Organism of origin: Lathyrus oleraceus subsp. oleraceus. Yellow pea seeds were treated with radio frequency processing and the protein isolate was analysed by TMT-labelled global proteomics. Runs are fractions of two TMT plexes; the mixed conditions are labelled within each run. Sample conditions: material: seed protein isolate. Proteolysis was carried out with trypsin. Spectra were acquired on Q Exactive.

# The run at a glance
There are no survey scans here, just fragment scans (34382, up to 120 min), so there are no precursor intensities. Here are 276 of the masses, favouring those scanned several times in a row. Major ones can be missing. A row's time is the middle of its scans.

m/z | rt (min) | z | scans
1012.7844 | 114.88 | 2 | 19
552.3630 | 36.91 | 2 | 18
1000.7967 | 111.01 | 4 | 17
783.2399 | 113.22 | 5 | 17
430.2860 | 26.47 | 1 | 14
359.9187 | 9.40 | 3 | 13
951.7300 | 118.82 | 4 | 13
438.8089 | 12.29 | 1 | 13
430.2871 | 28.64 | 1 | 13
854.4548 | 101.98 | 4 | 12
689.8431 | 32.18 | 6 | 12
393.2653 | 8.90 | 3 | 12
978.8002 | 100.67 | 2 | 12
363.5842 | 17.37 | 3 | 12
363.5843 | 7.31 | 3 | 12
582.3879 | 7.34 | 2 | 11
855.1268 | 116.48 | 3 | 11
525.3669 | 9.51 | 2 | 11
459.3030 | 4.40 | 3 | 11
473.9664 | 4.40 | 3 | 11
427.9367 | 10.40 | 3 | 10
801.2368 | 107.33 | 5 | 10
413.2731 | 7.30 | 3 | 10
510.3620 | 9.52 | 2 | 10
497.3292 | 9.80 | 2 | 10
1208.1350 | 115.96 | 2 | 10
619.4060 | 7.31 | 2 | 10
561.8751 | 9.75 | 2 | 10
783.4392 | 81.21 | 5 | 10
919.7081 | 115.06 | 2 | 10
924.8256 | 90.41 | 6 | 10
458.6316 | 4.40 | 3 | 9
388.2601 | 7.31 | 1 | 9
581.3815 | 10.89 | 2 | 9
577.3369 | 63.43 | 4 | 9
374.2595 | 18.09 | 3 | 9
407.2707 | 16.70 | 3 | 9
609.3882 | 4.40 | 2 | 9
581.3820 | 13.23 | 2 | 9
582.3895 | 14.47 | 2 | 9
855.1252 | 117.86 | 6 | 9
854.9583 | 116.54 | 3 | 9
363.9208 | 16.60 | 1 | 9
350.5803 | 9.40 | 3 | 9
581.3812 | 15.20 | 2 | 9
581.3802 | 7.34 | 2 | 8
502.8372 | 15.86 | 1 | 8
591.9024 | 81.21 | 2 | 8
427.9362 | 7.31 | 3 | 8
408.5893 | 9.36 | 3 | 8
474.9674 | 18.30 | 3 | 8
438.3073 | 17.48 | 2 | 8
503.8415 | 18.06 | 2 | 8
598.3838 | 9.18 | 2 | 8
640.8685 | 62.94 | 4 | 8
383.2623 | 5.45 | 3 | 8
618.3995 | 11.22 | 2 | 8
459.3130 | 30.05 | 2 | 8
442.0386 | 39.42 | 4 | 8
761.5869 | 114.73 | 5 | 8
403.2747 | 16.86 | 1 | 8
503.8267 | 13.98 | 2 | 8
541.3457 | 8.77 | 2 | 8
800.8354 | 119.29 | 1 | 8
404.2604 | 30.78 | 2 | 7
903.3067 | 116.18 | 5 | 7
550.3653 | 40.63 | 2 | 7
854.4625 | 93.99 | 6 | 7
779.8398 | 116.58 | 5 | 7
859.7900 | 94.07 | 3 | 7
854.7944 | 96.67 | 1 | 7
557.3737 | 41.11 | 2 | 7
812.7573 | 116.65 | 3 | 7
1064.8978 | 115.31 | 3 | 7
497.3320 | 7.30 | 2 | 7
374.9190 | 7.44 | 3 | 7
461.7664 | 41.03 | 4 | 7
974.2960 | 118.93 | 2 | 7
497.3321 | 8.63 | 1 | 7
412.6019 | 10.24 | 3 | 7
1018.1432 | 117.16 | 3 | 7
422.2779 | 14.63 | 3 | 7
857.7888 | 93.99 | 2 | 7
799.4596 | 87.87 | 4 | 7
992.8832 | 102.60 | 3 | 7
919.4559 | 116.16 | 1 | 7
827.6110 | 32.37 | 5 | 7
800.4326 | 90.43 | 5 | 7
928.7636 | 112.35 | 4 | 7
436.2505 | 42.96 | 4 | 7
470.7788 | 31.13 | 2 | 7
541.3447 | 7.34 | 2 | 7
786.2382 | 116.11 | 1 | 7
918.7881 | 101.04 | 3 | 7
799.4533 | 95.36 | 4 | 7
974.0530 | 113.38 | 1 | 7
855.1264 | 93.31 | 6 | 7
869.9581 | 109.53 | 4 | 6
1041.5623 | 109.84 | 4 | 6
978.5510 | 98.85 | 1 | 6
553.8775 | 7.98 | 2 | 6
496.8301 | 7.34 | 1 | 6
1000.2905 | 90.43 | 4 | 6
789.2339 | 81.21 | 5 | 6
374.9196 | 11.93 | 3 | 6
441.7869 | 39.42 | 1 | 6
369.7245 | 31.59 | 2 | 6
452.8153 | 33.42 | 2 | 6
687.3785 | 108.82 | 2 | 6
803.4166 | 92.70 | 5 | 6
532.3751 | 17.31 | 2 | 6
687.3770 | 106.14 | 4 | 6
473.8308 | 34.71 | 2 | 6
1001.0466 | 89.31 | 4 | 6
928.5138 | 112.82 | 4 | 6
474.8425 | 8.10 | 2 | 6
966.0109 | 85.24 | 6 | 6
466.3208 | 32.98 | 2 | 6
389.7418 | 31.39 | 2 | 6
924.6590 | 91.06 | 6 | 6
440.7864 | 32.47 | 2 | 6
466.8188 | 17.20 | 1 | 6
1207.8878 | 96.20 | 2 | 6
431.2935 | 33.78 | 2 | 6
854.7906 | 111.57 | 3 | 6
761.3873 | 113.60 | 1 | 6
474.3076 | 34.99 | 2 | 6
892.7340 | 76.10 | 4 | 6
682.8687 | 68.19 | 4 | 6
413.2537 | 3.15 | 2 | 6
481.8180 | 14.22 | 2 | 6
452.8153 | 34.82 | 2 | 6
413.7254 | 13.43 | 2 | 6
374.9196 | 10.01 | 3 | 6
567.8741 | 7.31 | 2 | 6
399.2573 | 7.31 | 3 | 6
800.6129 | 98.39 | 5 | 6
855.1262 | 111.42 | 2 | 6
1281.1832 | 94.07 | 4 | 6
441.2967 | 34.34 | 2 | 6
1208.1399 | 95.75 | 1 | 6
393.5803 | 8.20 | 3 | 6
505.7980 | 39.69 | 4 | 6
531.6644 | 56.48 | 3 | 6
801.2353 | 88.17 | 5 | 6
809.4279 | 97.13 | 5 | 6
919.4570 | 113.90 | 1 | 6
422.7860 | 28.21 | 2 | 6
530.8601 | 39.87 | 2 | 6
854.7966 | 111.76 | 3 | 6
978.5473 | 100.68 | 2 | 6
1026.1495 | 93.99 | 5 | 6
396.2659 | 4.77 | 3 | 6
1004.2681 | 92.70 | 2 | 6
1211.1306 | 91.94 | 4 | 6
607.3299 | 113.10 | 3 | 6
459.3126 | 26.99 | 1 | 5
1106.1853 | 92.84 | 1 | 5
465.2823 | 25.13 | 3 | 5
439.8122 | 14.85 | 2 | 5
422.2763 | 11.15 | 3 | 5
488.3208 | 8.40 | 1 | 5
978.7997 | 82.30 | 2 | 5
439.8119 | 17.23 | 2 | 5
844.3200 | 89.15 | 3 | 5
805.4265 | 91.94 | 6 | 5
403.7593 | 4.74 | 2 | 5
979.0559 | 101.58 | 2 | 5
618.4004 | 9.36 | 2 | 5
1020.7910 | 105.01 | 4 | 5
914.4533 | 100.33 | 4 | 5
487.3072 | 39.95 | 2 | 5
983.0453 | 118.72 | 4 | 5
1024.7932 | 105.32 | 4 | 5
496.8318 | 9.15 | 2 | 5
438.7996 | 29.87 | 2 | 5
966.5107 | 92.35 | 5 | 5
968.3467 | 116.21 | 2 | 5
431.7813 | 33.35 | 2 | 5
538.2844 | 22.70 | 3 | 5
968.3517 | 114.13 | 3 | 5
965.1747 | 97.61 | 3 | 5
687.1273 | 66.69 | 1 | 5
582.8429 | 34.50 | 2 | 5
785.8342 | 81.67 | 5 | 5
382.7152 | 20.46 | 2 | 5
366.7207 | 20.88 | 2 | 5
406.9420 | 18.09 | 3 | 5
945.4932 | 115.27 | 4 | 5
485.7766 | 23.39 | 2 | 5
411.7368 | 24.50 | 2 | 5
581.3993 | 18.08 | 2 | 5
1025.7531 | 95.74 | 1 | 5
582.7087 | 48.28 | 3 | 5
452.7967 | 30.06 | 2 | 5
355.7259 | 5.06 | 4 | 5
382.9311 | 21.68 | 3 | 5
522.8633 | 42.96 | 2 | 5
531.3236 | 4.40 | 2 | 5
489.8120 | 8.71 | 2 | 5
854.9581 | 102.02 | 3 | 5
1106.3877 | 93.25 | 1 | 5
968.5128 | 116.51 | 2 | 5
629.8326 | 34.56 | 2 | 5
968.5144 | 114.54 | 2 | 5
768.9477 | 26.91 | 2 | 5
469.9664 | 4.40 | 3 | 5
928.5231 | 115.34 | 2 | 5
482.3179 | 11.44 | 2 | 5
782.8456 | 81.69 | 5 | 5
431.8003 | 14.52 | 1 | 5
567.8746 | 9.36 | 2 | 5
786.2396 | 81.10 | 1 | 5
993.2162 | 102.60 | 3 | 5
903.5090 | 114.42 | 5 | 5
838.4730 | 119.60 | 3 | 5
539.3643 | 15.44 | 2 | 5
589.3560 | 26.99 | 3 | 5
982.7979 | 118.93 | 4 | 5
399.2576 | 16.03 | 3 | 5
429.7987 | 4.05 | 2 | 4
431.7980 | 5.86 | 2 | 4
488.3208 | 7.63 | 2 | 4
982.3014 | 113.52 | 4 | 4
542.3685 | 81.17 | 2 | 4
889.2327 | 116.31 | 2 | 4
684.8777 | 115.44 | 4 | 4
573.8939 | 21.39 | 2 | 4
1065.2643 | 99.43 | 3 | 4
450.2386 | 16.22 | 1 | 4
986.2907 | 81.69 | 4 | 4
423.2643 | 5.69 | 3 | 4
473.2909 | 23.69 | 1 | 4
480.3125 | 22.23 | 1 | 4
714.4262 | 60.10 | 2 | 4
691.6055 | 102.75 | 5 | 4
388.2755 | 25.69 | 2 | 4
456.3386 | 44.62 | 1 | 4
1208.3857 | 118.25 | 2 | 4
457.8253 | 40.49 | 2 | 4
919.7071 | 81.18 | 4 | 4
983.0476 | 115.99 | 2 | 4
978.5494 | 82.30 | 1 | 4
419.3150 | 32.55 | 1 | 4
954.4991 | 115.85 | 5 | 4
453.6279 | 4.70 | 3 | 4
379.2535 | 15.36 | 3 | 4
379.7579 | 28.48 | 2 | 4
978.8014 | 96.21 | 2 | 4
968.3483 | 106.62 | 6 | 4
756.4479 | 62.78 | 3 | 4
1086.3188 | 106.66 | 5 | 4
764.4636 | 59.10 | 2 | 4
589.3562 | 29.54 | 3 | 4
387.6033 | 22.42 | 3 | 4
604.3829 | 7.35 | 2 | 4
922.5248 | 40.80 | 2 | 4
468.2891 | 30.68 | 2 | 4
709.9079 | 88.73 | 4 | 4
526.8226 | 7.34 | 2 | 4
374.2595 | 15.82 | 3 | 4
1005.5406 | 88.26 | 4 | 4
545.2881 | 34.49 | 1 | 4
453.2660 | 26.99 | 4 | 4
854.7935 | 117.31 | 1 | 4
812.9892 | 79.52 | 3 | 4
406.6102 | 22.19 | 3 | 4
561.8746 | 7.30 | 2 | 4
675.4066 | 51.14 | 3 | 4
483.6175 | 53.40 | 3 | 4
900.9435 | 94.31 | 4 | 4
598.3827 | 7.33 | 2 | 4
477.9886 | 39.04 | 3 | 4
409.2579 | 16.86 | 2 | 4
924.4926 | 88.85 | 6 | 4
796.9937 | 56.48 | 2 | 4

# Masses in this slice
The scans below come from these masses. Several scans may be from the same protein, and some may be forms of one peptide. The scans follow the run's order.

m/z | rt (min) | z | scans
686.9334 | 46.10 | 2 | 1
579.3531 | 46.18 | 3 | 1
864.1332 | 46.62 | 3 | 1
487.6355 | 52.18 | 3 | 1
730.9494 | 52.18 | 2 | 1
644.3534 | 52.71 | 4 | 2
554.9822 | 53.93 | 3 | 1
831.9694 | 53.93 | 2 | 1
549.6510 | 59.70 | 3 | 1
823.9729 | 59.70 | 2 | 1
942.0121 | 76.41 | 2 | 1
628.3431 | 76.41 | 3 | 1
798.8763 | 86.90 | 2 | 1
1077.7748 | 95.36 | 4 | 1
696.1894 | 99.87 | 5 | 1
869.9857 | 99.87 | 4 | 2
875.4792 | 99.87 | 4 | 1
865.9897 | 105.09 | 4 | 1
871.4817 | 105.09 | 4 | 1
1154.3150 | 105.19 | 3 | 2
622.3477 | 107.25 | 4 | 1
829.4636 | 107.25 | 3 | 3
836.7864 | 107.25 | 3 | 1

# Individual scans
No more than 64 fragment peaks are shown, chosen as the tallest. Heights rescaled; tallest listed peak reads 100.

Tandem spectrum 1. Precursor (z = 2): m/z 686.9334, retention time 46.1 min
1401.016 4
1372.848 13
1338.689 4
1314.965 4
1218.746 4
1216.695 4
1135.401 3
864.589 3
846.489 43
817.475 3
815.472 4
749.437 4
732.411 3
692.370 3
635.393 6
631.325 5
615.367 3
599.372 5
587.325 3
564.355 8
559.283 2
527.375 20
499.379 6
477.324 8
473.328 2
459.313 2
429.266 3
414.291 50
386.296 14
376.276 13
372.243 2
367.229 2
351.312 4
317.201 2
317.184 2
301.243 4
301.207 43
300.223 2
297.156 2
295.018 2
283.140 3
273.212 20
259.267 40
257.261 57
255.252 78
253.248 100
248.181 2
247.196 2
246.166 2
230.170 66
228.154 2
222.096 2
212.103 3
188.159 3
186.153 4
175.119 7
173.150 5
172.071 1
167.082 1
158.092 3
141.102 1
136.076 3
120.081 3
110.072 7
Call: [TMT6plex]-ALLPNASTK[TMT6plex] (99%)
Marked peaks:
m/z 376.276: y1
m/z 477.324: y2
m/z 564.355: y3
m/z 635.393: y4
m/z 749.437: y5
m/z 846.489: y6
m/z 301.207: b1
m/z 414.291: b2
m/z 527.375: b3
m/z 459.313: y2-H2O
m/z 732.411: y5-NH3
m/z 273.212: a1
m/z 386.296: a2
m/z 499.379: a3
m/z 1372.848: precursor
m/z 283.140: int(PNA)
m/z 230.170: cleaved tag

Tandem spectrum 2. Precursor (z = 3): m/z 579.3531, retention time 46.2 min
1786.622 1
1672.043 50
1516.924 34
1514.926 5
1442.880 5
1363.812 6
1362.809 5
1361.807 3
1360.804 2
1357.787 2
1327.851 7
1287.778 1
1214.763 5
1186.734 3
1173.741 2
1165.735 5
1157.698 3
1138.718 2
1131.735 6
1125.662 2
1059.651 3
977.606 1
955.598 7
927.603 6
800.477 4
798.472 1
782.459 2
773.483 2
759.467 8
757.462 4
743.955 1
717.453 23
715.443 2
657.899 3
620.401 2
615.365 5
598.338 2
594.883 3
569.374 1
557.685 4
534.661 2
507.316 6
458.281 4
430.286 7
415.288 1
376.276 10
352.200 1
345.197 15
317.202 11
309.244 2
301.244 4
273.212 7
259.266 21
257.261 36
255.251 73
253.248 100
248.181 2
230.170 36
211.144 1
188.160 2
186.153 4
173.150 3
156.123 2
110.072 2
Call: [TMT6plex]-DLM[Oxidation]GK[TMT6plex]PLMK[TMT6plex] (99%)
Marked peaks:
m/z 376.276: y1
m/z 507.316: y2
m/z 620.401: y3
m/z 717.453: y4
m/z 1131.735: y6
m/z 345.197: b1
m/z 458.281: b2
m/z 615.365: b7++
m/z 1214.763: y7-CH4SO
m/z 1327.851: y8-CH4SO
m/z 598.338: b4-CH4SO
m/z 955.598: b5-CH4SO
m/z 1165.735: b7-CH4SO
m/z 317.202: a1
m/z 430.286: a2
m/z 230.170: cleaved tag

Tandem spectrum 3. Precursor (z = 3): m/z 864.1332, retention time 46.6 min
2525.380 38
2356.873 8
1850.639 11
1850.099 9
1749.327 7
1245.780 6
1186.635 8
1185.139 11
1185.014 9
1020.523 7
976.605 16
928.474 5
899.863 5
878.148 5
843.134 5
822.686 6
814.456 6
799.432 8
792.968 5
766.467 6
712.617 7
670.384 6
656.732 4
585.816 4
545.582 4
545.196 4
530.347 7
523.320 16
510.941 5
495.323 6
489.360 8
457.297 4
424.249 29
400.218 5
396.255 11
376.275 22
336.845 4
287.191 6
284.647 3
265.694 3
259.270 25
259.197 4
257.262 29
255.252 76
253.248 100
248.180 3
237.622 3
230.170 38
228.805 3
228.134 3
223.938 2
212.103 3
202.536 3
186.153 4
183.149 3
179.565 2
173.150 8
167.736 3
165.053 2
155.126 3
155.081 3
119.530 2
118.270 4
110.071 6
Call: [TMT6plex]-GHVFEEM[Oxidation]QRPGTPLYNIK[TMT6plex] (98%)
Marked peaks:
m/z 376.275: y1
m/z 489.360: y2
m/z 766.467: y4
m/z 976.605: y6
m/z 287.191: b1
m/z 424.249: b2
m/z 523.320: b3
m/z 670.384: b4
m/z 799.432: b5
m/z 400.218: b5++
m/z 928.474: b6
m/z 259.197: a1
m/z 396.255: a2
m/z 495.323: a3
m/z 110.071: imm. H
m/z 230.170: cleaved tag

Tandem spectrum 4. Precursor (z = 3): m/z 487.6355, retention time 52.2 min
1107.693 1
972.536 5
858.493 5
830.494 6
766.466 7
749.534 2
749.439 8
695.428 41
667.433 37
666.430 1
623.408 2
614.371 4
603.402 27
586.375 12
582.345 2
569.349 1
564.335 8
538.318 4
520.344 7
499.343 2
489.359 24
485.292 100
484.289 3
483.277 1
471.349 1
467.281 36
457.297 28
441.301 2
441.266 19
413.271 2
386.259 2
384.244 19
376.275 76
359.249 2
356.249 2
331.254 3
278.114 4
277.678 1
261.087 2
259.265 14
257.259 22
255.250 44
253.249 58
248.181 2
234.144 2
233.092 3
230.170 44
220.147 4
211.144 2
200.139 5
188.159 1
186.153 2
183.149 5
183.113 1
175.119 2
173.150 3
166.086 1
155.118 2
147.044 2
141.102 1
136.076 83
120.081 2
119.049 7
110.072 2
Relative to scan 3, this peptide measures about 1129.49 Da lighter. The peaks in common include that scan's y1, y2 and y4.
Call: [TMT6plex]-PGTPLYNIK[TMT6plex] (99%)
Marked peaks:
m/z 376.275: y1
m/z 489.359: y2
m/z 603.402: y3
m/z 766.466: y4
m/z 384.244: b2
m/z 485.292: b3
m/z 582.345: b4
m/z 695.428: b5
m/z 858.493: b6
m/z 972.536: b7
m/z 359.249: y1-NH3
m/z 471.349: y2-H2O
m/z 586.375: y3-NH3
m/z 749.439: y4-NH3
m/z 467.281: b3-H2O
m/z 564.335: b4-H2O
m/z 356.249: a2
m/z 457.297: a3
m/z 667.433: a5
m/z 830.494: a6
m/z 183.149: int(PL-CO)
m/z 211.144: int(PL)
m/z 278.114: int(YN)
m/z 136.076: imm. Y
m/z 230.170: cleaved tag

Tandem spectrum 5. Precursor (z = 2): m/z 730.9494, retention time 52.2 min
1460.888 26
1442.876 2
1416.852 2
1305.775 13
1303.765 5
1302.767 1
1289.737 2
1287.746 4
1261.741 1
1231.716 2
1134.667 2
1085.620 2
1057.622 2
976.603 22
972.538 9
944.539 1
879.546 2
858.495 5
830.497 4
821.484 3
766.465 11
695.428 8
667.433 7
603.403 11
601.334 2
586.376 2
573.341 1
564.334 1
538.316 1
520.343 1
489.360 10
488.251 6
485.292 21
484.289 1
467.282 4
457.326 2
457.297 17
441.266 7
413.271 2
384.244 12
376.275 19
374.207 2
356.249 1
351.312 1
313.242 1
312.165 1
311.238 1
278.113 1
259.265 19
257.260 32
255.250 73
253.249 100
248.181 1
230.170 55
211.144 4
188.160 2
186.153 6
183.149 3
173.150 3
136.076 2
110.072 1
Same neutral mass as scan 4, at another charge and at about the same time. Recurring here: scan 4's b3, b5, b6, b7, y1, y2, y3 and y4.
Call: [TMT6plex]-PGTPLYNIK[TMT6plex] (99%)
Marked peaks:
m/z 376.275: y1
m/z 489.360: y2
m/z 603.403: y3
m/z 766.465: y4
m/z 879.546: y5
m/z 976.603: y6
m/z 1134.667: y8
m/z 384.244: b2
m/z 485.292: b3
m/z 695.428: b5
m/z 858.495: b6
m/z 972.538: b7
m/z 1085.620: b8
m/z 586.376: y3-NH3
m/z 467.282: b3-H2O
m/z 564.334: b4-H2O
m/z 356.249: a2
m/z 457.297: a3
m/z 667.433: a5
m/z 830.497: a6
m/z 944.539: a7
m/z 1057.622: a8
m/z 1460.888: precursor
m/z 374.207: int(PLY)
m/z 488.251: int(PLYN)
m/z 601.334: int(PLYNI)
m/z 136.076: imm. Y
m/z 230.170: cleaved tag

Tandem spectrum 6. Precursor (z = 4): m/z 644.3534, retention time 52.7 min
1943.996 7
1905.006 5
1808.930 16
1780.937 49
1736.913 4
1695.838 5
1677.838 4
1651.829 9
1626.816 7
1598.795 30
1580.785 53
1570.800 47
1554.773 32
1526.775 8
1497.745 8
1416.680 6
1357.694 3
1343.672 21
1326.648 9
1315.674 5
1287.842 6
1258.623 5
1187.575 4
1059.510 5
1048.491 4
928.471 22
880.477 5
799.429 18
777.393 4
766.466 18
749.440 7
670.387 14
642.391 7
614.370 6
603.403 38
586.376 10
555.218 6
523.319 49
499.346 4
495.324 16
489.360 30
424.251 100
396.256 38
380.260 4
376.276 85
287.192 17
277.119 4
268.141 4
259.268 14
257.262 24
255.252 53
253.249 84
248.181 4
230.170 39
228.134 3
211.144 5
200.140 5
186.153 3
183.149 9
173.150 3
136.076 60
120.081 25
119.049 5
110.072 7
Relative to scan 3, the neutral mass is about 15.99 Da lighter. Shared peaks include that scan's b2, b3, b4, b5, b6, y1, y2 and y4.
Call: [TMT6plex]-GHVFEEMQRPGTPLYNIK[TMT6plex] (99%)
Marked peaks:
m/z 376.276: y1
m/z 489.360: y2
m/z 603.403: y3
m/z 766.466: y4
m/z 1905.006: y14
m/z 287.192: b1
m/z 424.251: b2
m/z 523.319: b3
m/z 670.387: b4
m/z 799.429: b5
m/z 928.471: b6
m/z 1059.510: b7
m/z 1187.575: b8
m/z 1343.672: b9
m/z 1497.745: b11
m/z 1598.795: b12
m/z 1695.838: b13
m/z 1808.930: b14
m/z 586.376: y3-NH3
m/z 749.440: y4-NH3
m/z 1326.648: b9-NH3
m/z 1580.785: b12-H2O
m/z 1677.838: b13-H2O
m/z 396.256: a2
m/z 495.324: a3
m/z 642.391: a4
m/z 1315.674: a9
m/z 1570.800: a12
m/z 1780.937: a14
m/z 183.149: int(PL-CO)
m/z 200.140: int(NI-CO)
m/z 211.144: int(PL)
m/z 228.134: int(NI)
m/z 277.119: int(FE)
m/z 110.072: imm. H
m/z 120.081: imm. F
m/z 136.076: imm. Y
m/z 230.170: cleaved tag

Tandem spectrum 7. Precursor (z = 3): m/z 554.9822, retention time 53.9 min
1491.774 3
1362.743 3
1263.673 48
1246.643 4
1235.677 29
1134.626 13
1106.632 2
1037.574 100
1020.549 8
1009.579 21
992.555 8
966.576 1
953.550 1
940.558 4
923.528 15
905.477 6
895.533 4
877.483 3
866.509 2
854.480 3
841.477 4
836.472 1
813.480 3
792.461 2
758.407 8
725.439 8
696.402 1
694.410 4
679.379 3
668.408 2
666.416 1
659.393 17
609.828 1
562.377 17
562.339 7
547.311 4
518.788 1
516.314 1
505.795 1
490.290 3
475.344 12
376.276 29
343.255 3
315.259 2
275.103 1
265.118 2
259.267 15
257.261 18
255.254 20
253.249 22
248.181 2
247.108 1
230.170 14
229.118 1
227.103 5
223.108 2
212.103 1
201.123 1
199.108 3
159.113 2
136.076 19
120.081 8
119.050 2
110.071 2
Call: [TMT6plex]-IM[Oxidation]GPNFVPGEK[TMT6plex] (99%)
Marked peaks:
m/z 376.276: y1
m/z 562.339: y3
m/z 659.393: y4
m/z 343.255: b1
m/z 490.290: b2
m/z 547.311: b3
m/z 758.407: b5
m/z 905.477: b6
m/z 694.410: b5-CH4SO
m/z 841.477: b6-CH4SO
m/z 315.259: a1
m/z 877.483: a6
m/z 120.081: imm. F
m/z 230.170: cleaved tag

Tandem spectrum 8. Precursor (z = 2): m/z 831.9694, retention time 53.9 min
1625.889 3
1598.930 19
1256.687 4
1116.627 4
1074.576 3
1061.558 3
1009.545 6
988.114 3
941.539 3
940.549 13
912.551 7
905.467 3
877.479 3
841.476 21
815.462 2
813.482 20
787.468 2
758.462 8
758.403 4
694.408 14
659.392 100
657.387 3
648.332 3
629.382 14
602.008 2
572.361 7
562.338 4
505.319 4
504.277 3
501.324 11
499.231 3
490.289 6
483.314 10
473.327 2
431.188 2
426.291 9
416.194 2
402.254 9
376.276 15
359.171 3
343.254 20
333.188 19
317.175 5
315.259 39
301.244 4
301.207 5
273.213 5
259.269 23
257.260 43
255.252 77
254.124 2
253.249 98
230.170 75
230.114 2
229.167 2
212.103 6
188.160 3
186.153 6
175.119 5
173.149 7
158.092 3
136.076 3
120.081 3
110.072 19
The same neutral mass as scan 7, in a different charge state and at about the same time. Recurring here: scan 7's b1, b2, b5, b6, y1, y3 and y4.
Call: [TMT6plex]-IM[Oxidation]GPNFVPGEK[TMT6plex] (99%)
Marked peaks:
m/z 376.276: y1
m/z 505.319: y2
m/z 562.338: y3
m/z 659.392: y4
m/z 758.462: y5
m/z 1116.627: y8
m/z 343.254: b1
m/z 490.289: b2
m/z 758.403: b5
m/z 905.467: b6
m/z 1256.687: y10-CH4SO
m/z 426.291: b2-CH4SO
m/z 483.314: b3-CH4SO
m/z 694.408: b5-CH4SO
m/z 841.476: b6-CH4SO
m/z 940.549: b7-CH4SO
m/z 315.259: a1
m/z 877.479: a6
m/z 359.171: int(PNF)
m/z 416.194: int(GPNF)
m/z 120.081: imm. F
m/z 230.170: cleaved tag

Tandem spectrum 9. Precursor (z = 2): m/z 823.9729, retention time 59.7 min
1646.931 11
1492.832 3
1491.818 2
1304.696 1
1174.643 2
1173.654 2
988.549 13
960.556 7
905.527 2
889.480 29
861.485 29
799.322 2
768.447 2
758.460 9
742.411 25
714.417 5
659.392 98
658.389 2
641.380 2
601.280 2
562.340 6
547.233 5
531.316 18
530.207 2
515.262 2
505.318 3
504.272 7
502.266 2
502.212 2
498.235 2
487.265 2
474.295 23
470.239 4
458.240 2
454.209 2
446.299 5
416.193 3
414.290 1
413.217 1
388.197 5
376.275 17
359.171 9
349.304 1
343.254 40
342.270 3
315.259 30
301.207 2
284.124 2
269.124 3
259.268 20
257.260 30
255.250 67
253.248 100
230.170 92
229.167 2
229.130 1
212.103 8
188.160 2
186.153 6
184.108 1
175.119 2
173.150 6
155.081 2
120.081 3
Compared with scan 8, the neutral mass is about 15.99 Da lighter. Shared peaks include scan 8's b1, y1, y2, y3, y4 and y5. Shifted by that mass: scan 8's b2 to 474.295, b5 to 742.411, b6 to 889.480.
Call: [TMT6plex]-IMGPNFVPGEK[TMT6plex] (99%)
Marked peaks:
m/z 376.275: y1
m/z 505.318: y2
m/z 562.340: y3
m/z 659.392: y4
m/z 758.460: y5
m/z 905.527: y6
m/z 1173.654: y9
m/z 1304.696: y10
m/z 343.254: b1
m/z 474.295: b2
m/z 531.316: b3
m/z 742.411: b5
m/z 889.480: b6
m/z 988.549: b7
m/z 641.380: y4-H2O
m/z 315.259: a1
m/z 446.299: a2
m/z 714.417: a5
m/z 861.485: a6
m/z 960.556: a7
m/z 1646.931: precursor
m/z 155.081: int(GP)
m/z 184.108: int(PN-CO)
m/z 212.103: int(PN)
m/z 269.124: int(GPN)
m/z 284.124: int(PGE)
m/z 359.171: int(PNF)
m/z 416.193: int(GPNF)
m/z 458.240: int(PNFV)
m/z 120.081: imm. F
m/z 230.170: cleaved tag

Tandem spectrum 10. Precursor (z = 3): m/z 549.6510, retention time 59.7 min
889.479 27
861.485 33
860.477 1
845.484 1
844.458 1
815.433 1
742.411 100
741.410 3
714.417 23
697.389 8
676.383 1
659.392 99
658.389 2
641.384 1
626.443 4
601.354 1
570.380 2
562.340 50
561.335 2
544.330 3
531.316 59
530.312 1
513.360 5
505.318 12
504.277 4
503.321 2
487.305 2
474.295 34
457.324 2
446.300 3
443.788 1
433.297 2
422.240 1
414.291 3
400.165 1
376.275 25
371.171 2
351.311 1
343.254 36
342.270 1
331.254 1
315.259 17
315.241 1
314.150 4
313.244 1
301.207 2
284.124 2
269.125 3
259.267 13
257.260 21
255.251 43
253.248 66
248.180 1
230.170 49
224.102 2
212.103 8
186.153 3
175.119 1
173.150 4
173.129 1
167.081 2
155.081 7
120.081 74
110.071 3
The same neutral mass as scan 9, at another charge and at about the same time. Recurring here: scan 9's b2, b3, b5, b6, y1, y2, y3 and y4.
Call: [TMT6plex]-IMGPNFVPGEK[TMT6plex] (99%)
Marked peaks:
m/z 376.275: y1
m/z 505.318: y2
m/z 562.340: y3
m/z 659.392: y4
m/z 343.254: b1
m/z 474.295: b2
m/z 531.316: b3
m/z 742.411: b5
m/z 889.479: b6
m/z 487.305: y2-H2O
m/z 544.330: y3-H2O
m/z 641.384: y4-H2O
m/z 315.259: a1
m/z 446.300: a2
m/z 503.321: a3
m/z 714.417: a5
m/z 861.485: a6
m/z 155.081: int(GP)
m/z 212.103: int(PN)
m/z 269.125: int(GPN)
m/z 284.124: int(PGE)
m/z 400.165: int(MGPN)
m/z 120.081: imm. F
m/z 230.170: cleaved tag

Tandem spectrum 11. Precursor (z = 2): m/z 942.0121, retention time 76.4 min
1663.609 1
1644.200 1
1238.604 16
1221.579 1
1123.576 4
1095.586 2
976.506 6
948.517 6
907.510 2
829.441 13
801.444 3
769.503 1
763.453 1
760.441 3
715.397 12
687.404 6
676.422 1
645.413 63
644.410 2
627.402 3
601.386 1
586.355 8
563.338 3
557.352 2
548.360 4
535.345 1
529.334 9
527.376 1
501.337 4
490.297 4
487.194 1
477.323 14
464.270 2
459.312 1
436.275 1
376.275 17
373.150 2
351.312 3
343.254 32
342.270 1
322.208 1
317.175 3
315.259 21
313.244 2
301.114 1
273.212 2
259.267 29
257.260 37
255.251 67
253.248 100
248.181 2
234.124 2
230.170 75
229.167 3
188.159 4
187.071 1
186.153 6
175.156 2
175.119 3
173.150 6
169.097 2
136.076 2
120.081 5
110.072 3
Call: [TMT6plex]-LWGENFFDPATK[TMT6plex] (99%)
Marked peaks:
m/z 376.275: y1
m/z 477.323: y2
m/z 548.360: y3
m/z 645.413: y4
m/z 760.441: y5
m/z 907.510: y6
m/z 343.254: b1
m/z 529.334: b2
m/z 586.355: b3
m/z 715.397: b4
m/z 829.441: b5
m/z 976.506: b6
m/z 1123.576: b7
m/z 1238.604: b8
m/z 459.312: y2-H2O
m/z 627.402: y4-H2O
m/z 1221.579: b8-NH3
m/z 315.259: a1
m/z 501.337: a2
m/z 687.404: a4
m/z 801.444: a5
m/z 948.517: a6
m/z 1095.586: a7
m/z 301.114: int(GEN)
m/z 373.150: int(WGE)
m/z 487.194: int(WGEN)
m/z 120.081: imm. F
m/z 230.170: cleaved tag

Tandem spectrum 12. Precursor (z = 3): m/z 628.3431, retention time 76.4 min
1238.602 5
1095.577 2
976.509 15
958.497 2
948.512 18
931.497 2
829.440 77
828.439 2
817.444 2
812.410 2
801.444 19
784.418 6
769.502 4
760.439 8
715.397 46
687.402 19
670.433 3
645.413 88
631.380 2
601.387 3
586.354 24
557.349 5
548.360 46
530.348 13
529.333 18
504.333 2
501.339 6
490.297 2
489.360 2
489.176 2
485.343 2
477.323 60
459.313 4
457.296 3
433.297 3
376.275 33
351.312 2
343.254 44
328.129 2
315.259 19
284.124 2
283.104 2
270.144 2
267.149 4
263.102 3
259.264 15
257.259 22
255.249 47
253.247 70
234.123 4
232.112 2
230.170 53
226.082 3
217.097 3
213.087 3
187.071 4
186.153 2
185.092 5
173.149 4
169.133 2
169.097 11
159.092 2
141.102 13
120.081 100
Same neutral mass as scan 11, at another charge and at about the same time. Shared peaks include that scan's b5, b6, b8, y1, y2, y3, y4 and y5.
Call: [TMT6plex]-LWGENFFDPATK[TMT6plex] (99%)
Marked peaks:
m/z 376.275: y1
m/z 477.323: y2
m/z 548.360: y3
m/z 645.413: y4
m/z 760.439: y5
m/z 343.254: b1
m/z 529.333: b2
m/z 586.354: b3
m/z 715.397: b4
m/z 829.440: b5
m/z 976.509: b6
m/z 1238.602: b8
m/z 459.313: y2-H2O
m/z 530.348: y3-H2O
m/z 812.410: b5-NH3
m/z 958.497: b6-H2O
m/z 315.259: a1
m/z 501.339: a2
m/z 687.402: a4
m/z 801.444: a5
m/z 948.512: a6
m/z 141.102: int(PA-CO)
m/z 169.097: int(PA)
m/z 185.092: int(DP-CO)
m/z 187.071: int(GE)
m/z 213.087: int(DP)
m/z 263.102: int(FD)
m/z 270.144: int(PAT)
m/z 284.124: int(DPA)
m/z 120.081: imm. F
m/z 159.092: imm. W
m/z 230.170: cleaved tag

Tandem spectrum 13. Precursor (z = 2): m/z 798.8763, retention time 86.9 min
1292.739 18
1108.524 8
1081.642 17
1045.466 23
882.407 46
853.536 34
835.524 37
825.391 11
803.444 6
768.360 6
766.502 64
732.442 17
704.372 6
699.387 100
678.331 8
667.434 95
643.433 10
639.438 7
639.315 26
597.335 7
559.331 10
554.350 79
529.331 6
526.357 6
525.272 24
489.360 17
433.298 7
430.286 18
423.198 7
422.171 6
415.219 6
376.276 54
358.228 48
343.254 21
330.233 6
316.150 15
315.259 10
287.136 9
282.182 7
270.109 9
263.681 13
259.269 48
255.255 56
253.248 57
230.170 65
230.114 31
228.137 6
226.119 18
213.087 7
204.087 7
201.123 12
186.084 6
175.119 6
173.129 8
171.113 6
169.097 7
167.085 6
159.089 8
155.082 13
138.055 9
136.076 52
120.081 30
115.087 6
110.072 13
Call: [+229.1629]-IWC[+45.9877]FGPETTGPN (80%)
Marked peaks:
m/z 230.114: y2
m/z 287.136: y3
m/z 343.254: b1
m/z 529.331: b2
m/z 678.331: b3
m/z 825.391: b4
m/z 882.407: b5
m/z 1108.524: b7
m/z 213.087: y2-NH3
m/z 270.109: y3-NH3
m/z 315.259: a1
m/z 120.081: imm. F
m/z 159.089: imm. W
m/z 230.170: cleaved tag

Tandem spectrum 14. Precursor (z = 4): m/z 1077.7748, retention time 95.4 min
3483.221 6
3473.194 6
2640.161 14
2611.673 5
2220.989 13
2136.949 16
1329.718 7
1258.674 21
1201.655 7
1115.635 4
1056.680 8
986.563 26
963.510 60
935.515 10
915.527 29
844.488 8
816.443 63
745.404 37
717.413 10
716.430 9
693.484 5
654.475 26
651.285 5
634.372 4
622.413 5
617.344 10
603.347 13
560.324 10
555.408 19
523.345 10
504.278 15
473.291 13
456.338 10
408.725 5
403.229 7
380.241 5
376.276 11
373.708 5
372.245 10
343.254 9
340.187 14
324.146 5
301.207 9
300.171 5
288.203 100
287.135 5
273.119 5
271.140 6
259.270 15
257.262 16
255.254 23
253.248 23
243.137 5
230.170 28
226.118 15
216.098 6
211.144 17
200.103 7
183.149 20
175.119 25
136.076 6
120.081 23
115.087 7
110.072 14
Call: [+229.1629]-AATSGQAFPQC[+45.9877]VFDHWDTLSSDPLEAGSQAAQLVTDIR (90%)
Marked peaks:
m/z 175.119: y1
m/z 288.203: y2
m/z 403.229: y3
m/z 504.278: y4
m/z 603.347: y5
m/z 716.430: y6
m/z 844.488: y7
m/z 915.527: y8
m/z 986.563: y9
m/z 1201.655: y11
m/z 1258.674: y12
m/z 1329.718: y13
m/z 301.207: b1
m/z 372.245: b2
m/z 473.291: b3
m/z 560.324: b4
m/z 617.344: b5
m/z 745.404: b6
m/z 816.443: b7
m/z 963.510: b8
m/z 2136.949: b17
m/z 2640.161: b22
m/z 717.413: a6
m/z 935.515: a8
m/z 183.149: int(PL-CO)
m/z 200.103: int(QA)
m/z 211.144: int(PL)
m/z 216.098: int(SQ)
m/z 226.118: int(PQ)
m/z 271.140: int(QAA)
m/z 273.119: int(SGQ)
m/z 287.135: int(SQA)
m/z 324.146: int(HW)
m/z 340.187: int(PLE)
m/z 110.072: imm. H
m/z 120.081: imm. F
m/z 230.170: cleaved tag

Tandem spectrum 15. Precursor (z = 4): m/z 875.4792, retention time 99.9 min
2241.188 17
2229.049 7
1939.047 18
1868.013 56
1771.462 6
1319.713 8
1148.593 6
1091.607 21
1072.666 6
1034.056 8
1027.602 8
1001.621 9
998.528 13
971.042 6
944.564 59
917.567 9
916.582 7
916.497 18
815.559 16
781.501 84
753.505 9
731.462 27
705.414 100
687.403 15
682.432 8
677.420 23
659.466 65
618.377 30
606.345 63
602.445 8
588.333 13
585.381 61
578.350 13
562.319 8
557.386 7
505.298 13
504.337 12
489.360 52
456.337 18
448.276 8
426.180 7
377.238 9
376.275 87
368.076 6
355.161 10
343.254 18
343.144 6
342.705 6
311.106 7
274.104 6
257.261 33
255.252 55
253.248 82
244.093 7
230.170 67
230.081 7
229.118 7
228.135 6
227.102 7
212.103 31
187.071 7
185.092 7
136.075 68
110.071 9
Call: [TMT6plex]-LLEPVYM[Oxidation]VEIQAPEQALGGIYSVLNQK[TMT6plex] plus a sodium ion in place of a proton (+21.982 Da), site not determined (90%)
Marked peaks:
m/z 376.275: y1
m/z 504.337: y2
m/z 618.377: y3
m/z 731.462: y4
m/z 917.567: y6
m/z 1868.013: y15
m/z 1939.047: y16
m/z 1034.056: y17++
m/z 343.254: b1
m/z 456.337: b2
m/z 585.381: b3
m/z 682.432: b4
m/z 781.501: b5
m/z 944.564: b6
m/z 1091.607: b7
m/z 1319.713: b9
m/z 1027.602: b7-CH4SO
m/z 557.386: a3
m/z 753.505: a5
m/z 227.102: int(EP)
m/z 228.135: int(LN)
m/z 229.118: int(VE)
m/z 311.106: int(YM[Oxidation])
m/z 136.075: imm. Y
m/z 230.170: cleaved tag

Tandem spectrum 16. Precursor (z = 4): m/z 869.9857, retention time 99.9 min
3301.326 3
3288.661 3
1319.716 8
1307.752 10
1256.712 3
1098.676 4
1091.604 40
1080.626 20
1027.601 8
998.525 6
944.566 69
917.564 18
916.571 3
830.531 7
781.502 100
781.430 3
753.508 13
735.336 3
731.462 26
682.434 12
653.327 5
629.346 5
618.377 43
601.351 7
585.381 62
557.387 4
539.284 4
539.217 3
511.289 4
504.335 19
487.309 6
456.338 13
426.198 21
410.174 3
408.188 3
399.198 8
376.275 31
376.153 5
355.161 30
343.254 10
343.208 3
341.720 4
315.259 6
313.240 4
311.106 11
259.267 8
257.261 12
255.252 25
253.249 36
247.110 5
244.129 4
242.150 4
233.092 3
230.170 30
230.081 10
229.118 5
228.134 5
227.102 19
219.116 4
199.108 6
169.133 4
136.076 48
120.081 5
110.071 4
Relative to scan 15, this peptide measures about 21.97 Da lighter. Recurring here: scan 15's b6, b7, b9, y1, y2, y3, y4 and y6.
Call: [TMT6plex]-LLEPVYM[Oxidation]VEIQAPEQALGGIYSVLNQK[TMT6plex] (99%)
Marked peaks:
m/z 376.275: y1
m/z 504.335: y2
m/z 618.377: y3
m/z 731.462: y4
m/z 830.531: y5
m/z 917.564: y6
m/z 1080.626: y7
m/z 1307.752: y10
m/z 343.254: b1
m/z 456.338: b2
m/z 585.381: b3
m/z 682.434: b4
m/z 781.502: b5
m/z 944.566: b6
m/z 1091.604: b7
m/z 1319.716: b9
m/z 487.309: y2-NH3
m/z 601.351: y3-NH3
m/z 1027.601: b7-CH4SO
m/z 315.259: a1
m/z 557.387: a3
m/z 753.508: a5
m/z 916.571: a6
m/z 199.108: int(EP-CO)
m/z 219.116: int(M[Oxidation]V-CO)
m/z 227.102: int(EP)
m/z 228.134: int(LN)
m/z 229.118: int(VE)
m/z 242.150: int(IQ)
m/z 247.110: int(M[Oxidation]V)
m/z 311.106: int(YM[Oxidation])
m/z 355.161: int(PEQ)
m/z 376.153: int(M[Oxidation]VE)
m/z 410.174: int(VYM[Oxidation])
m/z 426.198: int(QAPE)
m/z 539.217: int(YM[Oxidation]VE)
m/z 539.284: int(PEQAL)
m/z 735.336: int(PVYM[Oxidation]VE)
m/z 136.076: imm. Y
m/z 230.170: cleaved tag

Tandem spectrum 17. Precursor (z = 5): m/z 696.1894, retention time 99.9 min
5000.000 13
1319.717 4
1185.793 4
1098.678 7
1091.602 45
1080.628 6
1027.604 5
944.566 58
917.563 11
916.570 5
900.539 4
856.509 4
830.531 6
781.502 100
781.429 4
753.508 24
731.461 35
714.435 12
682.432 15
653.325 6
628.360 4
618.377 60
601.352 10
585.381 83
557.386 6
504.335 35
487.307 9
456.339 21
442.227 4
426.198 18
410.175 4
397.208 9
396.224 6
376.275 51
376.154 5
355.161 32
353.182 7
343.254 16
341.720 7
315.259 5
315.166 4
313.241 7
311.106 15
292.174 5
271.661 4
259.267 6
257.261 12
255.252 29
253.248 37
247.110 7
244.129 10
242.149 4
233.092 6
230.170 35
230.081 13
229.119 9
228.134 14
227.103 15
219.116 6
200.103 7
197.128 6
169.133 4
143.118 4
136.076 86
Same neutral mass as scan 16, in a different charge state and at about the same time. Recurring here: that scan's b9, y1, y2, y3, y4, y5, y6 and y7.
Call: [TMT6plex]-LLEPVYM[Oxidation]VEIQAPEQALGGIYSVLNQK[TMT6plex] (99%)
Marked peaks:
m/z 376.275: y1
m/z 504.335: y2
m/z 618.377: y3
m/z 731.461: y4
m/z 830.531: y5
m/z 917.563: y6
m/z 1080.628: y7
m/z 343.254: b1
m/z 456.339: b2
m/z 585.381: b3
m/z 682.432: b4
m/z 781.502: b5
m/z 944.566: b6
m/z 1091.602: b7
m/z 1319.717: b9
m/z 487.307: y2-NH3
m/z 601.352: y3-NH3
m/z 714.435: y4-NH3
m/z 900.539: y6-NH3
m/z 1027.604: b7-CH4SO
m/z 315.259: a1
m/z 557.386: a3
m/z 753.508: a5
m/z 916.570: a6
m/z 169.133: int(PV-CO)
m/z 197.128: int(PV)
m/z 200.103: int(QA)
m/z 219.116: int(M[Oxidation]V-CO)
m/z 227.103: int(EP)
m/z 228.134: int(LN)
m/z 229.119: int(VE)
m/z 242.149: int(IQ)
m/z 247.110: int(M[Oxidation]V)
m/z 311.106: int(YM[Oxidation])
m/z 355.161: int(PEQ)
m/z 376.154: int(M[Oxidation]VE)
m/z 410.175: int(VYM[Oxidation])
m/z 426.198: int(QAPE)
m/z 442.227: int(EIQA)
m/z 136.076: imm. Y
m/z 230.170: cleaved tag

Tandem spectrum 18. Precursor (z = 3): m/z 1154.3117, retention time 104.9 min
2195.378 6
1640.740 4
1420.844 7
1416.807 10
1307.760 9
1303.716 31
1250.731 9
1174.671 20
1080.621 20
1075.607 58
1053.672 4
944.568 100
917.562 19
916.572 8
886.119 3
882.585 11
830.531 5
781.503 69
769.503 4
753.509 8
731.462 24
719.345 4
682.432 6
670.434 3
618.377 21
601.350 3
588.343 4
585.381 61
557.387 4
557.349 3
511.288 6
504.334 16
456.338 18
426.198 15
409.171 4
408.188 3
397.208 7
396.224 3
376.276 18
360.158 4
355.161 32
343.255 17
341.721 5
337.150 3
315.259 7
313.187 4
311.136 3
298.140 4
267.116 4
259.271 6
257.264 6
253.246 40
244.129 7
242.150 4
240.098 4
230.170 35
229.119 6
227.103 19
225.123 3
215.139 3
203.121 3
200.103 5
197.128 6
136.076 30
Relative to scan 17, this peptide measures about 16.00 Da lighter. Shared peaks include scan 17's b6, y1, y2, y3, y4, y5, y6 and y7. Shifted by that mass: that scan's b7 to 1075.607, b9 to 1303.716.
Call: [TMT6plex]-LLEPVYMVEIQAPEQALGGIYSVLNQK[TMT6plex] (99%)
Marked peaks:
m/z 376.276: y1
m/z 504.334: y2
m/z 618.377: y3
m/z 731.462: y4
m/z 830.531: y5
m/z 917.562: y6
m/z 1080.621: y7
m/z 1250.731: y9
m/z 1307.760: y10
m/z 1420.844: y11
m/z 343.255: b1
m/z 456.338: b2
m/z 585.381: b3
m/z 682.432: b4
m/z 781.503: b5
m/z 944.568: b6
m/z 1075.607: b7
m/z 1174.671: b8
m/z 1303.716: b9
m/z 1416.807: b10
m/z 601.350: y3-NH3
m/z 315.259: a1
m/z 557.387: a3
m/z 753.509: a5
m/z 916.572: a6
m/z 197.128: int(PV)
m/z 200.103: int(QA)
m/z 227.103: int(EP)
m/z 229.119: int(VE)
m/z 242.150: int(IQ)
m/z 298.140: int(APE)
m/z 313.187: int(IQA)
m/z 337.150: int(PEQ-H2O)
m/z 355.161: int(PEQ)
m/z 360.158: int(MVE)
m/z 426.198: int(QAPE)
m/z 719.345: int(PVYMVE)
m/z 136.076: imm. Y
m/z 230.170: cleaved tag

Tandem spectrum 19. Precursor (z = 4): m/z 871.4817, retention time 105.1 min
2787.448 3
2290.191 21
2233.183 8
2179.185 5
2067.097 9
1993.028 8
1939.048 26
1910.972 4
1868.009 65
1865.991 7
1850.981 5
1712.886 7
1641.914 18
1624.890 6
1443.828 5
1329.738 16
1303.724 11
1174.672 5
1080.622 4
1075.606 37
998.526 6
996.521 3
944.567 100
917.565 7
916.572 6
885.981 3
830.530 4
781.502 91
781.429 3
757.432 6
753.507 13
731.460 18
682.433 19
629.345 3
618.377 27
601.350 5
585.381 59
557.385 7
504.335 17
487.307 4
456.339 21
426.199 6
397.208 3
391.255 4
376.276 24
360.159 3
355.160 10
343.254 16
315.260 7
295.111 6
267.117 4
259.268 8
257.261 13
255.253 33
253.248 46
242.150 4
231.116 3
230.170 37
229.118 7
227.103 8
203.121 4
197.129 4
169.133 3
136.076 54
Call: no confident match

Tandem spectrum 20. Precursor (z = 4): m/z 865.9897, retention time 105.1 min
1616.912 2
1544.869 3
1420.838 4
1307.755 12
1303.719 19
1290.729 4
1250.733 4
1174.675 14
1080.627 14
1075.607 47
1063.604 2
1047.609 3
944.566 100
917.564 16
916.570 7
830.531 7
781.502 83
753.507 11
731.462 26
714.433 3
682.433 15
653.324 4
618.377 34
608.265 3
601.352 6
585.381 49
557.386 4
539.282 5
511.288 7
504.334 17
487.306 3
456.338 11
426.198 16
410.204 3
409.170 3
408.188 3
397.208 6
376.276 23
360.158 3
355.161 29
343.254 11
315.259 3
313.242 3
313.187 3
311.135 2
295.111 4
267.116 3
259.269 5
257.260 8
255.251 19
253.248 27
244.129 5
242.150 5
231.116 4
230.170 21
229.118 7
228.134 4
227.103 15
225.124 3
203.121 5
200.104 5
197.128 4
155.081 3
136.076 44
Same neutral mass as scan 18, at another charge and at about the same time. Shared peaks include that scan's y3, y4, y5, y6, y7, y9, y10 and y11.
Call: [TMT6plex]-LLEPVYMVEIQAPEQALGGIYSVLNQK[TMT6plex] (99%)
Marked peaks:
m/z 376.276: y1
m/z 504.334: y2
m/z 618.377: y3
m/z 731.462: y4
m/z 830.531: y5
m/z 917.564: y6
m/z 1080.627: y7
m/z 1250.733: y9
m/z 1307.755: y10
m/z 1420.838: y11
m/z 343.254: b1
m/z 456.338: b2
m/z 585.381: b3
m/z 682.433: b4
m/z 781.502: b5
m/z 944.566: b6
m/z 1075.607: b7
m/z 1174.675: b8
m/z 1303.719: b9
m/z 1544.869: b11
m/z 487.306: y2-NH3
m/z 601.352: y3-NH3
m/z 714.433: y4-NH3
m/z 1063.604: y7-NH3
m/z 1290.729: y10-NH3
m/z 315.259: a1
m/z 557.386: a3
m/z 753.507: a5
m/z 916.570: a6
m/z 1047.609: a7
m/z 197.128: int(PV)
m/z 200.104: int(QA)
m/z 203.121: int(MV-CO)
m/z 227.103: int(EP)
m/z 228.134: int(LN)
m/z 229.118: int(VE)
m/z 231.116: int(MV)
m/z 242.150: int(IQ)
m/z 267.116: int(YM-CO)
m/z 295.111: int(YM)
m/z 313.187: int(IQA)
m/z 355.161: int(PEQ)
m/z 360.158: int(MVE)
m/z 426.198: int(QAPE)
m/z 539.282: int(PEQAL)
m/z 136.076: imm. Y
m/z 230.170: cleaved tag

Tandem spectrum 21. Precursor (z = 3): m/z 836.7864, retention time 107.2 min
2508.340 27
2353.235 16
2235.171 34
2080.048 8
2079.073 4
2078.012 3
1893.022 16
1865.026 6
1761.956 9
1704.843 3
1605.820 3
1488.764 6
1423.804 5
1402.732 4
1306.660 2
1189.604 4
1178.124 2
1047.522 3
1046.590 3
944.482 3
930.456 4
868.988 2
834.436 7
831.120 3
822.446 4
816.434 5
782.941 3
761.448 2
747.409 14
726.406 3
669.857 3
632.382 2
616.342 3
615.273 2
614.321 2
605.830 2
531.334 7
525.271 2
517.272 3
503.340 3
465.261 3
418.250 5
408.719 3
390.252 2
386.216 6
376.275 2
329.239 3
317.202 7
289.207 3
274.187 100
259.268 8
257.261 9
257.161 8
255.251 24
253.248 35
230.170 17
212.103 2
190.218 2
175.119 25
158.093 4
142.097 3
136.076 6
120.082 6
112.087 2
Call: [TMT6plex]-STLTDSLVAAAGIIAQEVAGDVR with a sodium ion in place of a proton (+21.982 Da); the site is not settled (90%)
Marked peaks:
m/z 175.119: y1
m/z 274.187: y2
m/z 517.272: y5
m/z 616.342: y6
m/z 1761.956: y18
m/z 317.202: b1
m/z 418.250: b2
m/z 531.334: b3
m/z 632.382: b4
m/z 747.409: b5
m/z 834.436: b6
m/z 1046.590: b8
m/z 1893.022: b17
m/z 2235.171: b21
m/z 158.093: y1-NH3
m/z 257.161: y2-NH3
m/z 816.434: b6-H2O
m/z 289.207: a1
m/z 390.252: a2
m/z 503.340: a3
m/z 1865.026: a17
m/z 831.120: precursor-NH3+++
m/z 2508.340: precursor
m/z 112.087: imm. R-NH3
m/z 230.170: cleaved tag

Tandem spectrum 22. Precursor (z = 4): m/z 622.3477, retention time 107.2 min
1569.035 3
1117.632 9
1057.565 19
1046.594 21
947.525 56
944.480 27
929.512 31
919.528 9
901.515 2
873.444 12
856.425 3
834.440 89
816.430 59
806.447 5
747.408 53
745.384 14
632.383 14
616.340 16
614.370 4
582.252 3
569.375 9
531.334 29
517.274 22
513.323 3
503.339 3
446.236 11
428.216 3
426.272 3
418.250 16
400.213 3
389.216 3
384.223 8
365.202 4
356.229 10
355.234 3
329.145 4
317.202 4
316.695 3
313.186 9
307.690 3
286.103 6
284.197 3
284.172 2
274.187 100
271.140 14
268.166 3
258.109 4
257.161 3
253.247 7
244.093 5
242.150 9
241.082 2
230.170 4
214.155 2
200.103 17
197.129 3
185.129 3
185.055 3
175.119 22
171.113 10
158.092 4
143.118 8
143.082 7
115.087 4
Relative to scan 21, the neutral mass is about 21.98 Da lighter. The peaks in common include that scan's b4, b5, b6, b8, y1, y2, y5 and y6.
Call: [TMT6plex]-STLTDSLVAAAGIIAQEVAGDVR (99%)
Marked peaks:
m/z 175.119: y1
m/z 274.187: y2
m/z 389.216: y3
m/z 446.236: y4
m/z 517.274: y5
m/z 616.340: y6
m/z 745.384: y7
m/z 873.444: y8
m/z 944.480: y9
m/z 1057.565: y10
m/z 317.202: b1
m/z 418.250: b2
m/z 531.334: b3
m/z 632.383: b4
m/z 747.408: b5
m/z 834.440: b6
m/z 947.525: b7
m/z 1046.594: b8
m/z 1117.632: b9
m/z 158.092: y1-NH3
m/z 257.161: y2-NH3
m/z 428.216: y8-H2O++
m/z 513.323: b3-H2O
m/z 614.370: b4-H2O
m/z 816.430: b6-H2O
m/z 929.512: b7-H2O
m/z 503.339: a3
m/z 806.447: a6
m/z 919.528: a7
m/z 115.087: int(AA-CO)
m/z 143.082: int(AA)
m/z 143.118: int(VA-CO)
m/z 171.113: int(VA)
m/z 185.129: int(IA)
m/z 200.103: int(AQ)
m/z 242.150: int(VAA)
m/z 244.093: int(AGD)
m/z 258.109: int(QE)
m/z 271.140: int(AAAG)
m/z 284.197: int(LVA)
m/z 313.186: int(IAQ)
m/z 329.145: int(AQE)
m/z 355.234: int(LVAA)
m/z 426.272: int(IIAQ)
m/z 230.170: cleaved tag

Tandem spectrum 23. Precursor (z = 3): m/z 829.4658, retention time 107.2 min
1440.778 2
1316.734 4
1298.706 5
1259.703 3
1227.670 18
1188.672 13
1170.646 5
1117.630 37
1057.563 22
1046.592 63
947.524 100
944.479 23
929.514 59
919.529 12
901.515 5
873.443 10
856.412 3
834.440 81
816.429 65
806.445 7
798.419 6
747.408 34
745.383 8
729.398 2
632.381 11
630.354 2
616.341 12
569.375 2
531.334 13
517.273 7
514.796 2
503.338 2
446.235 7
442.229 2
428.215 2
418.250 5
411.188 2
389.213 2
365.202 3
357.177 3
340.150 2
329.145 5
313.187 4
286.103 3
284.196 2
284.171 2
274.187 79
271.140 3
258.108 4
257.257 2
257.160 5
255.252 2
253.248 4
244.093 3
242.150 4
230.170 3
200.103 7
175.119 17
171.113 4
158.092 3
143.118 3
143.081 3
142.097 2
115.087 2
The same neutral mass as scan 22, at another charge and at about the same time. Recurring here: that scan's y3, y4, y5, y6, y7, y8, y9 and y10.
Call: [TMT6plex]-STLTDSLVAAAGIIAQEVAGDVR (99%)
Marked peaks:
m/z 175.119: y1
m/z 274.187: y2
m/z 389.213: y3
m/z 446.235: y4
m/z 517.273: y5
m/z 616.341: y6
m/z 745.383: y7
m/z 873.443: y8
m/z 944.479: y9
m/z 1057.563: y10
m/z 1170.646: y11
m/z 1227.670: y12
m/z 1298.706: y13
m/z 1440.778: y15
m/z 418.250: b2
m/z 531.334: b3
m/z 632.381: b4
m/z 747.408: b5
m/z 834.440: b6
m/z 947.524: b7
m/z 1046.592: b8
m/z 1117.630: b9
m/z 1188.672: b10
m/z 1259.703: b11
m/z 1316.734: b12
m/z 158.092: y1-NH3
m/z 257.160: y2-NH3
m/z 856.412: y8-NH3
m/z 428.215: y8-H2O++
m/z 729.398: b5-H2O
m/z 816.429: b6-H2O
m/z 929.514: b7-H2O
m/z 503.338: a3
m/z 806.445: a6
m/z 919.529: a7
m/z 115.087: int(AA-CO)
m/z 143.081: int(AA)
m/z 143.118: int(VA-CO)
m/z 171.113: int(VA)
m/z 200.103: int(AQ)
m/z 242.150: int(VAA)
m/z 244.093: int(AGD)
m/z 258.108: int(QE)
m/z 271.140: int(AAAG)
m/z 284.196: int(LVA)
m/z 313.187: int(IAQ)
m/z 329.145: int(AQE)
m/z 357.177: int(QEV)
m/z 442.229: int(IAQE)
m/z 230.170: cleaved tag

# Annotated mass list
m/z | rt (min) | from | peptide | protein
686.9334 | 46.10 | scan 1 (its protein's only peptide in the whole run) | [TMT6plex]-ALLPNASTK[TMT6plex] | ATP-dependent Clp protease proteolytic subunit (A0A9D5AAQ2) (rests on one peptide)
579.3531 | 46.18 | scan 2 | [TMT6plex]-DLM[Oxidation]GK[TMT6plex]PLMK[TMT6plex] | Pre-tRNA nuclear export protein (A0A9D5BB72)
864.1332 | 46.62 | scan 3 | [TMT6plex]-GHVFEEM[Oxidation]QRPGTPLYNIK[TMT6plex] | Pre-tRNA nuclear export protein (A0A9D5BB72)
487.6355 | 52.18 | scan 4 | [TMT6plex]-PGTPLYNIK[TMT6plex] | Pre-tRNA nuclear export protein (A0A9D5BB72)
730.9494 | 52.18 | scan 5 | [TMT6plex]-PGTPLYNIK[TMT6plex] | Pre-tRNA nuclear export protein (A0A9D5BB72)
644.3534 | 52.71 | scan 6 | [TMT6plex]-GHVFEEMQRPGTPLYNIK[TMT6plex] | Pre-tRNA nuclear export protein (A0A9D5BB72)
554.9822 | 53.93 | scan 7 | [TMT6plex]-IM[Oxidation]GPNFVPGEK[TMT6plex] | Pre-tRNA nuclear export protein (A0A9D5BB72)
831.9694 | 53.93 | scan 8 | [TMT6plex]-IM[Oxidation]GPNFVPGEK[TMT6plex] | Pre-tRNA nuclear export protein (A0A9D5BB72)
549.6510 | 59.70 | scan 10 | [TMT6plex]-IMGPNFVPGEK[TMT6plex] | Pre-tRNA nuclear export protein (A0A9D5BB72)
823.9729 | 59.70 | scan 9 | [TMT6plex]-IMGPNFVPGEK[TMT6plex] | Pre-tRNA nuclear export protein (A0A9D5BB72)
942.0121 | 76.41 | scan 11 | [TMT6plex]-LWGENFFDPATK[TMT6plex] | Pre-tRNA nuclear export protein (A0A9D5BB72)
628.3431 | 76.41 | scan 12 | [TMT6plex]-LWGENFFDPATK[TMT6plex] | Pre-tRNA nuclear export protein (A0A9D5BB72)
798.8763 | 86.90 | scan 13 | [+229.1629]-IWC[+45.9877]FGPETTGPN (uncertain) | Pre-tRNA nuclear export protein (A0A9D5BB72), if the peptide is right
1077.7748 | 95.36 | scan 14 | [+229.1629]-AATSGQAFPQC[+45.9877]VFDHWDTLSSDPLEAGSQAAQLVTDIR | a variant or close relative of Pre-tRNA nuclear export protein (A0A9D5BB72)
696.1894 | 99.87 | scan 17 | [TMT6plex]-LLEPVYM[Oxidation]VEIQAPEQALGGIYSVLNQK[TMT6plex] | Pre-tRNA nuclear export protein (A0A9D5BB72)
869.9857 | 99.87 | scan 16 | [TMT6plex]-LLEPVYM[Oxidation]VEIQAPEQALGGIYSVLNQK[TMT6plex] | Pre-tRNA nuclear export protein (A0A9D5BB72)
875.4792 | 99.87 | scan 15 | [TMT6plex]-LLEPVYM[Oxidation]VEIQAPEQALGGIYSVLNQK[TMT6plex] with a sodium ion in place of a proton (+21.982 Da) (unlocalised) | Pre-tRNA nuclear export protein (A0A9D5BB72)
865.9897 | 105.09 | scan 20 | [TMT6plex]-LLEPVYMVEIQAPEQALGGIYSVLNQK[TMT6plex] | Pre-tRNA nuclear export protein (A0A9D5BB72)
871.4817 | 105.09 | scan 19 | no label | -
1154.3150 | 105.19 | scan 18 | [TMT6plex]-LLEPVYMVEIQAPEQALGGIYSVLNQK[TMT6plex] | Pre-tRNA nuclear export protein (A0A9D5BB72)
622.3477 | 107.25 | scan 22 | [TMT6plex]-STLTDSLVAAAGIIAQEVAGDVR | Pre-tRNA nuclear export protein (A0A9D5BB72)
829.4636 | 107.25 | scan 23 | [TMT6plex]-STLTDSLVAAAGIIAQEVAGDVR | Pre-tRNA nuclear export protein (A0A9D5BB72)
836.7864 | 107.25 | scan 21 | [TMT6plex]-STLTDSLVAAAGIIAQEVAGDVR with a sodium ion in place of a proton (+21.982 Da); the site is not settled | Pre-tRNA nuclear export protein (A0A9D5BB72)

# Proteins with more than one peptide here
- Scans 2, 3, 4, 5, 6, 7, 8, 9, 10, 11, 12, 14, 15, 16, 17, 18, 20, 21, 22 and 23: 8 peptides of Pre-tRNA nuclear export protein (KIW84_010203, A0A9D5BB72) or of its close relatives. Scan 13 may belong here too.